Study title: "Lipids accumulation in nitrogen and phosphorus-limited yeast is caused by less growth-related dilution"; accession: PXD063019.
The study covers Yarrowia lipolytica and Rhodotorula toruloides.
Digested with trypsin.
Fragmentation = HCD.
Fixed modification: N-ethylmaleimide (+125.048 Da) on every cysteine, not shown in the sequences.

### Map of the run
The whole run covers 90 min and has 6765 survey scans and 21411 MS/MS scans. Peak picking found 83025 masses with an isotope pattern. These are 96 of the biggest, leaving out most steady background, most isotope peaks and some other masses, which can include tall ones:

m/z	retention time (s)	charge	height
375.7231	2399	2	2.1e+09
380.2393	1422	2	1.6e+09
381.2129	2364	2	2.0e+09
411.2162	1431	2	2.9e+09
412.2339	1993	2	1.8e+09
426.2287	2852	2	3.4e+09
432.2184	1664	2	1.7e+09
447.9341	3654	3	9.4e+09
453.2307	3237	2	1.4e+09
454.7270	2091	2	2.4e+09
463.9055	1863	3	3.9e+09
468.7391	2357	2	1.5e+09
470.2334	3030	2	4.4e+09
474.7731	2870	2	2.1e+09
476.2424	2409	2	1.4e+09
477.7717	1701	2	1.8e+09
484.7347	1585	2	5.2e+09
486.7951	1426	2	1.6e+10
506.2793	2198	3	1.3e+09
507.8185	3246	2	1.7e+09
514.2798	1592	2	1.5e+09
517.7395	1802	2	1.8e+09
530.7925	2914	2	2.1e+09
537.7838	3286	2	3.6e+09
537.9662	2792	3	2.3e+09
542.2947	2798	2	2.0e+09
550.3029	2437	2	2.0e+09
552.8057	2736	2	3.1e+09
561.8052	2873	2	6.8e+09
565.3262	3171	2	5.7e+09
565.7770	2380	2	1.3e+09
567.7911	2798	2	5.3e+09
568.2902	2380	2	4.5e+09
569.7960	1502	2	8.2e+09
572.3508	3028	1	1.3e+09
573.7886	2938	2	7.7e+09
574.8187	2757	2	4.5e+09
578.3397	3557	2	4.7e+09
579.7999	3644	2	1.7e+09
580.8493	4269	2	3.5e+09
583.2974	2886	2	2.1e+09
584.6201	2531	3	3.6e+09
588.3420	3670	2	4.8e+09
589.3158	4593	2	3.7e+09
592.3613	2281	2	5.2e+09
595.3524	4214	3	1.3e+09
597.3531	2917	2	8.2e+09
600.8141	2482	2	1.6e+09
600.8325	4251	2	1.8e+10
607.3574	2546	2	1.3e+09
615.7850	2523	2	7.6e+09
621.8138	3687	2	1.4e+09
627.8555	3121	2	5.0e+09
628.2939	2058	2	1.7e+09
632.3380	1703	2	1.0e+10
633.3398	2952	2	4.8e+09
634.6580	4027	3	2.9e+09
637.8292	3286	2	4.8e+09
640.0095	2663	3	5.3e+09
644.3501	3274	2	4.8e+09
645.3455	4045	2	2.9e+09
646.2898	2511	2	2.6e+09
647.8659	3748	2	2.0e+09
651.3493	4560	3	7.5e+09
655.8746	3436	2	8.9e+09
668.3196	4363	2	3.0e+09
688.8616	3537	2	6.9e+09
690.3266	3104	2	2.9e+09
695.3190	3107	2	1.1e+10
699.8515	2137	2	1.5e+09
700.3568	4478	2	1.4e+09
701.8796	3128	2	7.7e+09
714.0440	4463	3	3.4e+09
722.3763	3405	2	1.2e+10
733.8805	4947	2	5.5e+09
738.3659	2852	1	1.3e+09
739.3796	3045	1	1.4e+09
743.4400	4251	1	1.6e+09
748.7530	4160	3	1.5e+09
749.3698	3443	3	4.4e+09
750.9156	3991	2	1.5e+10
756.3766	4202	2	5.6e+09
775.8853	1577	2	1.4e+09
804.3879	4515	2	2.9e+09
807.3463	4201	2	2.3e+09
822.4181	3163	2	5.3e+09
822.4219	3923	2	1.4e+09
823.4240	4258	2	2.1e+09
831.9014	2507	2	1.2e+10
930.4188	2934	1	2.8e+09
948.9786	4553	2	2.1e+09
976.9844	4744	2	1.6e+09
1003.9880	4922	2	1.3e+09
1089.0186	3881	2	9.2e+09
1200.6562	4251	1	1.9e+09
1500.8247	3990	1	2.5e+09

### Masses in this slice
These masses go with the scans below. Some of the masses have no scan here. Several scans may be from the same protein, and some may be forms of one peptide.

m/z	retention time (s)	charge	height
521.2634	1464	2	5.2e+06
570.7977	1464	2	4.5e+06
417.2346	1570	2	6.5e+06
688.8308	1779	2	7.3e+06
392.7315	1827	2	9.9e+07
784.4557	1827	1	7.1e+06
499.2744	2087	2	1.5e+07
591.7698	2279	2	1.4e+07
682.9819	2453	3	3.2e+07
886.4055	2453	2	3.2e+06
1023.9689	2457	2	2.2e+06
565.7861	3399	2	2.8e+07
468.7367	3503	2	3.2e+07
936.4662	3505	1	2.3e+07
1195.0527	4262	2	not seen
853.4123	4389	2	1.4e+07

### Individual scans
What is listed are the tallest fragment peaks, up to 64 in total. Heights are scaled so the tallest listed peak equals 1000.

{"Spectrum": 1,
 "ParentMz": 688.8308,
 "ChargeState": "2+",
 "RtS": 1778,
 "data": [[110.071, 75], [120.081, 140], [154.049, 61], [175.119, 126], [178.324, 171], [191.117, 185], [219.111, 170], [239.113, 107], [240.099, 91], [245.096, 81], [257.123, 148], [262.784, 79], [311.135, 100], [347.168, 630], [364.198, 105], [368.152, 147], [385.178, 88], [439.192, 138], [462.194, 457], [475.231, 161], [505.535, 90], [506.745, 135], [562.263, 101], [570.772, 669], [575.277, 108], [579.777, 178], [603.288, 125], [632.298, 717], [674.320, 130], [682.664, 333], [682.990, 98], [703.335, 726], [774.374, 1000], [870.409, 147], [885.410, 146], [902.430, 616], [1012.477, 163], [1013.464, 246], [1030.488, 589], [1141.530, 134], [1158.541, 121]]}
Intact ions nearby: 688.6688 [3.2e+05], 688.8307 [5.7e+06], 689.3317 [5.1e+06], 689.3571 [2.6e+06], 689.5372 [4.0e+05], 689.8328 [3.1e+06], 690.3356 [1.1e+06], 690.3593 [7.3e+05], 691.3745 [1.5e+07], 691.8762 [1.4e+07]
Candidate sequences:
  FAQQQAAGLN(deam)GDR [fairly high, 95%]
Peak annotations: y1 at 175.119, y4 at 462.194, y5 at 575.277, y6 at 632.298, y7 at 703.335, y8 at 774.374, y9 at 902.430, y11 at 1158.541, y11(2+) at 579.777, b2 at 219.111, b3 at 347.168, b4 at 475.231, b5 at 603.288, b6 at 674.320, b10 at 1030.488, y9-NH3 at 885.410, y10-H2O(2+) at 506.745, y11-NH3 at 1141.530, y11-H2O(2+) at 570.772, b10-H2O at 1012.477, b10-NH3 at 1013.464, a2 at 191.117, QQ internal at 257.123, imm. F at 120.081

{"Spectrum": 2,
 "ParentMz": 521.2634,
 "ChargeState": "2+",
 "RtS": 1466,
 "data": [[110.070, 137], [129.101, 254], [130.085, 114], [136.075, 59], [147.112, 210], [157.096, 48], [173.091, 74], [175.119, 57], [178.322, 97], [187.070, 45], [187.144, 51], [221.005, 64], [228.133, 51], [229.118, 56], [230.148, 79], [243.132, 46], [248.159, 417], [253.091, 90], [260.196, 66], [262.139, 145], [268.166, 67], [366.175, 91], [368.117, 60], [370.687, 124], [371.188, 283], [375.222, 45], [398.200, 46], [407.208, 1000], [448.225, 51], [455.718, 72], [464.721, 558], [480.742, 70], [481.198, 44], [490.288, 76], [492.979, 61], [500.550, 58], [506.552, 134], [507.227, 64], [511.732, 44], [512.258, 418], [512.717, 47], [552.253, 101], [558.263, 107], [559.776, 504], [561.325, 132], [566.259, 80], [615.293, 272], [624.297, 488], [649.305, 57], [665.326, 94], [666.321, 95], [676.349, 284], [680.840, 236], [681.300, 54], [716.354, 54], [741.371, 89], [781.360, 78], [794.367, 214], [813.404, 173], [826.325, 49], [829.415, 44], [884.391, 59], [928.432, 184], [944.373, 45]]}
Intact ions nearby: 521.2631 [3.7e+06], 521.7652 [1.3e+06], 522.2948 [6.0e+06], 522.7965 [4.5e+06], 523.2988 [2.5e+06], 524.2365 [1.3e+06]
Candidate sequences:
  IDHDALETK [high, 99%]
Peak annotations: y1 at 147.112, y2 at 248.159, y4 at 490.288, y5 at 561.325, y6 at 676.349, y7 at 813.404, y7(2+) at 407.208, y8 at 928.432, y8(2+) at 464.721, b2 at 229.118, b3 at 366.175, b4 at 481.198, b6 at 665.326, b7 at 794.367, y1-H2O at 129.101, y1-NH3 at 130.085, y2-H2O at 230.148, y7-H2O(2+) at 398.200, y8-H2O(2+) at 455.718, p-H2O(2+) at 512.258, DA internal at 187.070, LE internal at 243.132, DH internal at 253.091, DHD internal at 368.117, imm. H at 110.070

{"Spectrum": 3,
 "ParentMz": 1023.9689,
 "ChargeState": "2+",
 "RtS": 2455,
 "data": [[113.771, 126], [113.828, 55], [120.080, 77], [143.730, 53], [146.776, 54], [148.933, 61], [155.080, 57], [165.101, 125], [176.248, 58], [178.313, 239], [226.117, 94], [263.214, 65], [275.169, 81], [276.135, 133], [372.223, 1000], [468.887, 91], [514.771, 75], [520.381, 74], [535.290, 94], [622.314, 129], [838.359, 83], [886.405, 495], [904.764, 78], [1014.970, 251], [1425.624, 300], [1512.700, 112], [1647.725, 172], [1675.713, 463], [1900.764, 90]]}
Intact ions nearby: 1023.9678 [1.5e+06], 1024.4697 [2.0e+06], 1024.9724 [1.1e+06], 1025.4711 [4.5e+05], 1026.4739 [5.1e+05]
Candidate sequences:
  FQPGTRPNPCSDSYPGAK [fairly high, 90%]
Peak annotations: y3 at 275.169, y4 at 372.223, y5 at 535.290, y6 at 622.314, y16(2+) at 886.405, b2 at 276.135, b12 at 1425.624, b14 at 1675.713, b14(2+) at 838.359, a14 at 1647.725, p-H2O(2+) at 1014.970, PG internal at 155.080, QP internal at 226.117, imm. F at 120.080

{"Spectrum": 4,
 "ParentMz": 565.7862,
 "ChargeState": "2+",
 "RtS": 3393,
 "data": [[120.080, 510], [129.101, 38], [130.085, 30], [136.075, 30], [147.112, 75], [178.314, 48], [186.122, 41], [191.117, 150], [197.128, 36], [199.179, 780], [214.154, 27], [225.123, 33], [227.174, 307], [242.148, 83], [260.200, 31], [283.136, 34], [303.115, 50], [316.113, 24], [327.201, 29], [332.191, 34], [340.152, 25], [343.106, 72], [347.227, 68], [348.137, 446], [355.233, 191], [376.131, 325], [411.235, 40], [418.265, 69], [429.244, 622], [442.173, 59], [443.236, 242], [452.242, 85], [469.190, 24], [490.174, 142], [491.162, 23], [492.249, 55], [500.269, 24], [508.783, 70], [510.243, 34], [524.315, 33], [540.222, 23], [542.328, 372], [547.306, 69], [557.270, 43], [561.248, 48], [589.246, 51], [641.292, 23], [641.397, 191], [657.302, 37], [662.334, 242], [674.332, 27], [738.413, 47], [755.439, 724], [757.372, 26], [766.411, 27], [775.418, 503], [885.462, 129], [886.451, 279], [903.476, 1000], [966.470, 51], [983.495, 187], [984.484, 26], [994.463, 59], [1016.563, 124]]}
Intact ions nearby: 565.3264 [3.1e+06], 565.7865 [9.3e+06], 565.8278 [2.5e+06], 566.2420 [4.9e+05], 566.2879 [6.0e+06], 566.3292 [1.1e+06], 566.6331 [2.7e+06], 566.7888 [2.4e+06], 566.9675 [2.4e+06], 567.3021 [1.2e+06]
Candidate sequences:
  FCNVLPGGAK [high, 99%]
Peak annotations: y1 at 147.112, y4 at 332.191, y5 at 429.244, y6 at 542.328, y7 at 641.397, y8 at 755.439, y9 at 983.495, y9(2+) at 492.249, b2 at 376.131, b3 at 490.174, b4 at 589.246, y1-H2O at 129.101, y1-NH3 at 130.085, y8-NH3 at 738.413, y9-NH3 at 966.470, a2 at 348.137, a4 at 561.248, p-NH3(2+) at 557.270, NVL internal at 327.201, CN internal at 343.106, CNV internal at 442.173, imm. F at 120.080

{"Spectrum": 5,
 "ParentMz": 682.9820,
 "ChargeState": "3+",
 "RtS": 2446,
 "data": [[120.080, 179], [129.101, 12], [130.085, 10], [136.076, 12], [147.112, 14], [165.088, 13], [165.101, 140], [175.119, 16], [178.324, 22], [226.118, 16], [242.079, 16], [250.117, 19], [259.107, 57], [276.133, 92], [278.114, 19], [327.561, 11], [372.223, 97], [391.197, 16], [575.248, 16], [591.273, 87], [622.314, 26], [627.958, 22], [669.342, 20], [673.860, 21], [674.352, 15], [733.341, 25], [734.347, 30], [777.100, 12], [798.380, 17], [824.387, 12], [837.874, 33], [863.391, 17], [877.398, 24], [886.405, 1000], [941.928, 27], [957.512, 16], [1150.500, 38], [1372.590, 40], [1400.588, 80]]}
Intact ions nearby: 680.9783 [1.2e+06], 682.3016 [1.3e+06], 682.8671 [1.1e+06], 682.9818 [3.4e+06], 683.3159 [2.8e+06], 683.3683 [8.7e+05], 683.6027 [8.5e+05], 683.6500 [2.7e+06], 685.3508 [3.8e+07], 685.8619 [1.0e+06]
The same neutral mass as scan 3, in a different charge state and at about the same time. Recurring here: scan 3's b2, y4, y6 and y16(2+).
Candidate sequences:
  FQPGTRPNPCSDSYPGAK [fairly high, 90%]
Peak annotations: y1 at 147.112, y4 at 372.223, y6 at 622.314, y8 at 824.387, y10(2+) at 575.248, y15(2+) at 837.874, y16(2+) at 886.405, y16(3+) at 591.273, b2 at 276.133, y1-H2O at 129.101, y1-NH3 at 130.085, y16-H2O(2+) at 877.398, b2-NH3 at 259.107, b6-H2O at 669.342, b17-H2O(2+) at 941.928, QP internal at 226.118, imm. F at 120.080, imm. Y at 136.076

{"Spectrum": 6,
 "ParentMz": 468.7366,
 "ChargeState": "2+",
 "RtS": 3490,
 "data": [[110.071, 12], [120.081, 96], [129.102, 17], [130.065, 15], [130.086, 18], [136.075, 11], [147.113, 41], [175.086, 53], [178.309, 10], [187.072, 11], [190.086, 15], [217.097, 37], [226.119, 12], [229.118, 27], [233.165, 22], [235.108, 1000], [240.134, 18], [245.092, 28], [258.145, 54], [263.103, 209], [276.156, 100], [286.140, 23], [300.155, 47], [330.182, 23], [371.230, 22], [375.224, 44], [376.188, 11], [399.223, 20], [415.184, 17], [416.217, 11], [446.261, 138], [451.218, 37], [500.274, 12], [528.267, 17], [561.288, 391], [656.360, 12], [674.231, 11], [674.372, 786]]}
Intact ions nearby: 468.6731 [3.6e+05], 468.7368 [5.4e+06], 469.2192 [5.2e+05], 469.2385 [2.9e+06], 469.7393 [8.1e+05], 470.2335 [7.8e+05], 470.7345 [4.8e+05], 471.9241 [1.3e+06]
Candidate sequences:
  DFLDAVEK [high, 99%]
Peak annotations: y1 at 147.113, y2 at 276.156, y3 at 375.224, y4 at 446.261, y5 at 561.288, y6 at 674.372, b2 at 263.103, b3 at 376.188, y1-H2O at 129.102, y1-NH3 at 130.086, y2-H2O at 258.145, y6-H2O at 656.360, b2-H2O at 245.092, a2 at 235.108, DA internal at 187.072, LD internal at 229.118, DAV internal at 286.140, LDA internal at 300.155, LDAV internal at 399.223, DAVE internal at 415.184, imm. F at 120.081

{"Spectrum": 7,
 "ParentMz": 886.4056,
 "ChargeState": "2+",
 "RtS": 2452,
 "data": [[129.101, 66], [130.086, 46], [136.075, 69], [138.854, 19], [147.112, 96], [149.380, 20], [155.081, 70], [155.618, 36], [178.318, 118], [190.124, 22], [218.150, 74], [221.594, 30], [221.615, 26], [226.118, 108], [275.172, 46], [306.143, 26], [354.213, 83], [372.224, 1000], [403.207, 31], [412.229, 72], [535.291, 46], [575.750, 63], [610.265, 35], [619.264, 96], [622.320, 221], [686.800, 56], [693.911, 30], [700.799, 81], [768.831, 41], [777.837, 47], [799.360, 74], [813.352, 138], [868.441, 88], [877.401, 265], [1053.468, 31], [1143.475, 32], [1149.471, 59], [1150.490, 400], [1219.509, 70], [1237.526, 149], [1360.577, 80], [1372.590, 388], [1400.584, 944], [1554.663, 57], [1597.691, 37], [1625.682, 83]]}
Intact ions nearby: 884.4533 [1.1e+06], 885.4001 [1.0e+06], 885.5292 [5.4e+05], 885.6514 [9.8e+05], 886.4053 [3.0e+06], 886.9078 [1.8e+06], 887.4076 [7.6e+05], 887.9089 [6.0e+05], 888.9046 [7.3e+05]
Relative to scan 3, this peptide measures about 275.13 Da lighter. The peaks in common include scan 3's y3, y4, y5 and y6. Moved by the same mass, divided by the ion's charge: that scan's b12 to 1150.490 (b10 here), b14 to 1400.584 (b12 here), b14(2+) to 700.799 (b12(2+) here).
Candidate sequences:
  PGTRPNPCSDSYPGAK [high, 99%]
Peak annotations: y1 at 147.112, y2 at 218.150, y3 at 275.172, y4 at 372.224, y5 at 535.291, y6 at 622.320, y10 at 1149.471, y12 at 1360.577, b2 at 155.081, b4 at 412.229, b10 at 1150.490, b10(2+) at 575.750, b11 at 1237.526, b11(2+) at 619.264, b12 at 1400.584, b12(2+) at 700.799, b14 at 1554.663, b14(2+) at 777.837, b15 at 1625.682, b15(2+) at 813.352, y1-H2O at 129.101, y1-NH3 at 130.086, y4-H2O at 354.213, b11-H2O at 1219.509, b11-H2O(2+) at 610.265, b14-H2O(2+) at 768.831, a12 at 1372.590, p-H2O(2+) at 877.401, PGA internal at 226.118, imm. Y at 136.075

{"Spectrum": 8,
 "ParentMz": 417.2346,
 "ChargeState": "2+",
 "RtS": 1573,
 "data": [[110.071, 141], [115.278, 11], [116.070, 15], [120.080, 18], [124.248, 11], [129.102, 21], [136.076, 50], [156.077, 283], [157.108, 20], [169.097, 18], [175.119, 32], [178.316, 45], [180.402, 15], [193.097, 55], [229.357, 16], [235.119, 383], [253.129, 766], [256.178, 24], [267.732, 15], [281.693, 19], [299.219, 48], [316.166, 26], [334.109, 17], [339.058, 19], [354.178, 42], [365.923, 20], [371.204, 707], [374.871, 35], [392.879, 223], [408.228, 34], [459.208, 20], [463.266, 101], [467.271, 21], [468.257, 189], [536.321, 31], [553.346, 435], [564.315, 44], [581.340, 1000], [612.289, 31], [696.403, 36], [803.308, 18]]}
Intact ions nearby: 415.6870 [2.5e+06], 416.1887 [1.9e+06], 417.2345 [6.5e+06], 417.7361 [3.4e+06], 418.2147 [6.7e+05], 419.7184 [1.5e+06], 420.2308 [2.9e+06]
Candidate sequences:
  RVDPLPH [high, 98%]
Peak annotations: y1 at 156.077, y2 at 253.129, y4 at 463.266, b2 at 256.178, b3 at 371.204, b4 at 468.257, b5 at 581.340, y2-H2O at 235.119, b3-NH3 at 354.178, b5-NH3 at 564.315, a5 at 553.346, p-H2O(2+) at 408.228, imm. H at 110.071

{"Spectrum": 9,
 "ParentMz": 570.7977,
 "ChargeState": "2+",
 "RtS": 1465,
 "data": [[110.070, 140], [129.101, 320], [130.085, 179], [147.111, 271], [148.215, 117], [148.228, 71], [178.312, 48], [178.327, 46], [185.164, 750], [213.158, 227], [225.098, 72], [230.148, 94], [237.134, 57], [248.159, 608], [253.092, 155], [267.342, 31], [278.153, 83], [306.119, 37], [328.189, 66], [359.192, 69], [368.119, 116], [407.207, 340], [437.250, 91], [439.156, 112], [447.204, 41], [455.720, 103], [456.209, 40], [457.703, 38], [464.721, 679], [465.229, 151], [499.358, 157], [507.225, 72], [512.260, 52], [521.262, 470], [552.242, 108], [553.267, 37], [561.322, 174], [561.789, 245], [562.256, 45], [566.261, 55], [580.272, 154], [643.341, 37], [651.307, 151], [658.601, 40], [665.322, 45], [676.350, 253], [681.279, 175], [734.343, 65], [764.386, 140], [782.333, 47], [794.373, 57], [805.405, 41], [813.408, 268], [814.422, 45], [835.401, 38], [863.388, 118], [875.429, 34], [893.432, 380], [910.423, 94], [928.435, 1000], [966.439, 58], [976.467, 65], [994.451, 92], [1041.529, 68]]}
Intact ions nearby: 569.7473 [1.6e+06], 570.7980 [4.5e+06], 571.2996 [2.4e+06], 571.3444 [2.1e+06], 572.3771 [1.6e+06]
Against scan 2, the neutral mass is about 99.07 Da heavier. The two peak together, so the shorter may have broken off the longer in the ion source. The peaks in common include that scan's y1, y2, y5, y6, y7, y7(2+), y8 and y8(2+). Moved by the same mass: that scan's b2 to 328.189 (b3 here), b4 to 580.272 (b5 here), b6 to 764.386 (b7 here), b7 to 893.432 (b8 here).
Candidate sequences:
  VIDHDALETK [high, 99%]
Peak annotations: y1 at 147.111, y2 at 248.159, y5 at 561.322, y6 at 676.350, y7 at 813.408, y7(2+) at 407.207, y8 at 928.435, y8(2+) at 464.721, y9 at 1041.529, y9(2+) at 521.262, b2 at 213.158, b3 at 328.189, b5 at 580.272, b6 at 651.307, b7 at 764.386, b8 at 893.432, y1-H2O at 129.101, y1-NH3 at 130.085, y2-H2O at 230.148, y3-H2O at 359.192, y8-H2O at 910.423, y8-H2O(2+) at 455.720, y8-NH3(2+) at 456.209, y9-H2O(2+) at 512.260, b5-H2O at 562.256, b8-H2O at 875.429, b9-H2O at 976.467, a2 at 185.164, p-H2O(2+) at 561.789, DH-CO internal at 225.098, DH internal at 253.092, DHD internal at 368.119, DHDA internal at 439.156, imm. H at 110.070

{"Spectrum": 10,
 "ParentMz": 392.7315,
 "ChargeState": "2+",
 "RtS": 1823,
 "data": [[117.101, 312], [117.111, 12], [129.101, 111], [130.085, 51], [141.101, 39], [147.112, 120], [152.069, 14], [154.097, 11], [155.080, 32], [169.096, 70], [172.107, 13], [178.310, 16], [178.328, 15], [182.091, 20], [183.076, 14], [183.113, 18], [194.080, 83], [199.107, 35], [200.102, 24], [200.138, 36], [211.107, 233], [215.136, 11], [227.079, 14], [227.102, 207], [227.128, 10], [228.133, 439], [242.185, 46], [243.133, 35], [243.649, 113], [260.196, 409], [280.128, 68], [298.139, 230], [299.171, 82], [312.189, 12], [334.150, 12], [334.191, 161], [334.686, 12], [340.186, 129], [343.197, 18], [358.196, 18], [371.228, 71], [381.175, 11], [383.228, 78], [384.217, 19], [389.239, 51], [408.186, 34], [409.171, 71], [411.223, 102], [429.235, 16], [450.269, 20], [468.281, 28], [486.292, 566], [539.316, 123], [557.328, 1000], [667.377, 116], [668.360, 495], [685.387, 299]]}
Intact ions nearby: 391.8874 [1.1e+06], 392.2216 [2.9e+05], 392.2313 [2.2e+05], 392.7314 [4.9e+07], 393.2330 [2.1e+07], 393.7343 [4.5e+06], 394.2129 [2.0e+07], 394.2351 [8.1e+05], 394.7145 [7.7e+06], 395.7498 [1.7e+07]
Candidate sequences:
  VQAPELK [high, 99%]
Peak annotations: y1 at 147.112, y2 at 260.196, y3 at 389.239, y4 at 486.292, y4(2+) at 243.649, y5 at 557.328, y6 at 685.387, y6(2+) at 343.197, b2 at 228.133, b3 at 299.171, y1-H2O at 129.101, y1-NH3 at 130.085, y2-H2O at 242.185, y3-H2O at 371.228, y4-H2O at 468.281, y5-H2O at 539.316, y6-H2O at 667.377, y6-NH3 at 668.360, y6-H2O(2+) at 334.191, y6-NH3(2+) at 334.686, b2-NH3 at 211.107, a2 at 200.138, p-NH3(2+) at 384.217, AP-CO internal at 141.101, AP internal at 169.096, QA-CO internal at 172.107, PE-CO internal at 199.107, QA internal at 200.102, PE internal at 227.102, EL internal at 243.133, APE-H2O internal at 280.128, APE internal at 298.139, PEL internal at 340.186, APEL internal at 411.223

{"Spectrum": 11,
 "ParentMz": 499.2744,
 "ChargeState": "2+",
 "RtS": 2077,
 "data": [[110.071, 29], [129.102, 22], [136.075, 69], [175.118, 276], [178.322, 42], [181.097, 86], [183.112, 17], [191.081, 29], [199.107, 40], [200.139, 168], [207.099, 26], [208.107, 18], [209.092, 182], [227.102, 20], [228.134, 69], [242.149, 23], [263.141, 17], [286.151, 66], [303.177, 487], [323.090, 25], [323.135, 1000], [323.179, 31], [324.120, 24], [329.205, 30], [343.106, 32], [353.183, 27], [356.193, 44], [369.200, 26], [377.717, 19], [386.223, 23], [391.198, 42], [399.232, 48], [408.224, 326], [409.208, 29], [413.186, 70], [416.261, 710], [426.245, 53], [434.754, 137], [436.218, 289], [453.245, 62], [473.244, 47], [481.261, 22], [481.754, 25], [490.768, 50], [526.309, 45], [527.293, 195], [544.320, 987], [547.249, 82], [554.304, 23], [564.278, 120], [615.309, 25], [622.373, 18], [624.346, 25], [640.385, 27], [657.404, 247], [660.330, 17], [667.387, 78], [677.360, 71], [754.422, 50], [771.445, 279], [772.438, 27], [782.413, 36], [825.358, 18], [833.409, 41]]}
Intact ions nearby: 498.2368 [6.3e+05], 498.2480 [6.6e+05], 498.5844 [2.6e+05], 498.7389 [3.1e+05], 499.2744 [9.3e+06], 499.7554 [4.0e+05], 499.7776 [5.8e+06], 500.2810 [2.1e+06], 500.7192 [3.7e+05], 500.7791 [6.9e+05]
Candidate sequences:
  EPNLQIQR [high, 99%]
Peak annotations: y1 at 175.118, y2 at 303.177, y3 at 416.261, y4 at 544.320, y5 at 657.404, y5(2+) at 329.205, y6 at 771.445, y6(2+) at 386.223, y7(2+) at 434.754, b2 at 227.102, y2-NH3 at 286.151, y3-NH3 at 399.232, y4-H2O at 526.309, y4-NH3 at 527.293, y6-NH3 at 754.422, y6-NH3(2+) at 377.717, y7-NH3(2+) at 426.245, b2-H2O at 209.092, b3-H2O at 323.135, b3-NH3 at 324.120, b4-H2O at 436.218, b5-H2O at 564.278, b6-H2O at 677.360, a2 at 199.107, NL-CO internal at 200.139, NL internal at 228.134, LQ internal at 242.149, NLQ internal at 356.193, PNLQ internal at 453.245

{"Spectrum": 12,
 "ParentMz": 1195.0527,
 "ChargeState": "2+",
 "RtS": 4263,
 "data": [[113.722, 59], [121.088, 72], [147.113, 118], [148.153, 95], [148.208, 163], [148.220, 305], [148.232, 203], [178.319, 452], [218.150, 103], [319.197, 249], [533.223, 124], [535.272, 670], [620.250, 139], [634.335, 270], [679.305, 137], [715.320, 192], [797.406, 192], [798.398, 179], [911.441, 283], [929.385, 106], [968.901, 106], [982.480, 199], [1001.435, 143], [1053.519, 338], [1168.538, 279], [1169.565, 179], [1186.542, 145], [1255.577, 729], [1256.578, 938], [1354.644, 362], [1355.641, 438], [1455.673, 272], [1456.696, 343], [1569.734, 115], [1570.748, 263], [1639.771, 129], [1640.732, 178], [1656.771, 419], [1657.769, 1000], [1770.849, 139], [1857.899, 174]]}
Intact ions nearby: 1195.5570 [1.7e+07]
Candidate sequences:
  ASSTGESISNTVSDAANYVSETAK [high, 99%]
Peak annotations: y1 at 147.113, y2 at 218.150, y3 at 319.197, y5 at 535.272, y6 at 634.335, y7 at 797.406, y8 at 911.441, y9 at 982.480, y10 at 1053.519, y11 at 1168.538, y12 at 1255.577, y13 at 1354.644, y15 at 1569.734, y16 at 1656.771, b6 at 533.223, b7 at 620.250, b8-H2O at 715.320, p-NH3(2+) at 1186.542, y12+i at 1256.578, y13+i at 1355.641

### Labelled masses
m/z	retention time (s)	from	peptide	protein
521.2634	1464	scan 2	IDHDALETK	BY PROTMAP: gi|472582340|gb|EMS20032.1| GDP-fucose protein O-fucosyltransferase [Rhodosporidium toruloides NP11] gi|647400245|emb|CDR45531.1| RHTO0S11e01640g1_1 [Rhodosporidium toruloides] (A0A0K3CEX2)
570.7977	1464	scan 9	VIDHDALETK	BY PROTMAP: gi|472582340|gb|EMS20032.1| GDP-fucose protein O-fucosyltransferase [Rhodosporidium toruloides NP11] gi|647400245|emb|CDR45531.1| RHTO0S11e01640g1_1 [Rhodosporidium toruloides] (A0A0K3CEX2)
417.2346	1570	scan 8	RVDPLPH	FGENESH: predicted gene_3.244 protein (A0A0K3CBC3)
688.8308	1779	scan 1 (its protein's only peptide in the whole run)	FAQQQAAGLN(deam)GDR	BY PROTMAP: gi|342319718|gb|EGU11665.1| DnaJ domain containing protein [Rhodotorula glutinis ATCC 204091] (A0A0K3CCW0) (rests on one peptide)
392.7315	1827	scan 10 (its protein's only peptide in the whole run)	VQAPELK	Small nuclear ribonucleoprotein G (A0A511K889) (rests on one peptide)
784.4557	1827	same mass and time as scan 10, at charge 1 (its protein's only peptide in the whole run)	VQAPELK	Small nuclear ribonucleoprotein G (A0A511K889) (rests on one peptide)
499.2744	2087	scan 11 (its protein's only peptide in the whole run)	EPNLQIQR	phenylalanine--tRNA ligase (A0A511K7R0) (rests on one peptide)
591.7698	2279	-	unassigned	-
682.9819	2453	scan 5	FQPGTRPNPCSDSYPGAK	Inactive metallocarboxypeptidase ECM14 (A0A2T0ADT9)
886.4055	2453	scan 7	PGTRPNPCSDSYPGAK	Inactive metallocarboxypeptidase ECM14 (A0A2T0ADT9)
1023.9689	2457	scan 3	FQPGTRPNPCSDSYPGAK	Inactive metallocarboxypeptidase ECM14 (A0A2T0ADT9)
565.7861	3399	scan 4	FCNVLPGGAK	FGENESH: predicted gene_3.244 protein (A0A0K3CBC3)
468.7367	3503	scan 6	DFLDAVEK	26S proteasome regulatory subunit 7 homolog (A0A2T0A6J9)
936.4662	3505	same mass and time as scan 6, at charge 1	DFLDAVEK	26S proteasome regulatory subunit 7 homolog (A0A2T0A6J9)
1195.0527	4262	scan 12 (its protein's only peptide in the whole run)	ASSTGESISNTVSDAANYVSETAK	FGENESH: predicted gene_15.181 protein (A0A0K3CN31) (rests on one peptide)
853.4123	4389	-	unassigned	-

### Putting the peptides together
- Scans 2 and 9: 2 peptides of BY PROTMAP: gi|472582340|gb|EMS20032.1| GDP-fucose protein O-fucosyltransferase [Rhodosporidium toruloides NP11] gi|647400245|emb|CDR45531.1| RHTO0S11e01640g1_1 [Rhodosporidium toruloides] (FGENESH: predicted gene_3.58, A0A0K3CEX2). These scans cover residues 563-572 of its 624 residues.
- Scans 3, 5 and 7: 2 peptides of Inactive metallocarboxypeptidase ECM14 (AAT19DRAFT_13197, A0A2T0ADT9). These scans cover residues 353-370 of its 516 residues.
- Scans 4 and 8: 2 peptides of FGENESH: predicted gene_3.244 protein (FGENESH: predicted gene_3.244, A0A0K3CBC3). These scans cover residues 79-85 and 231-240 of its 891 residues.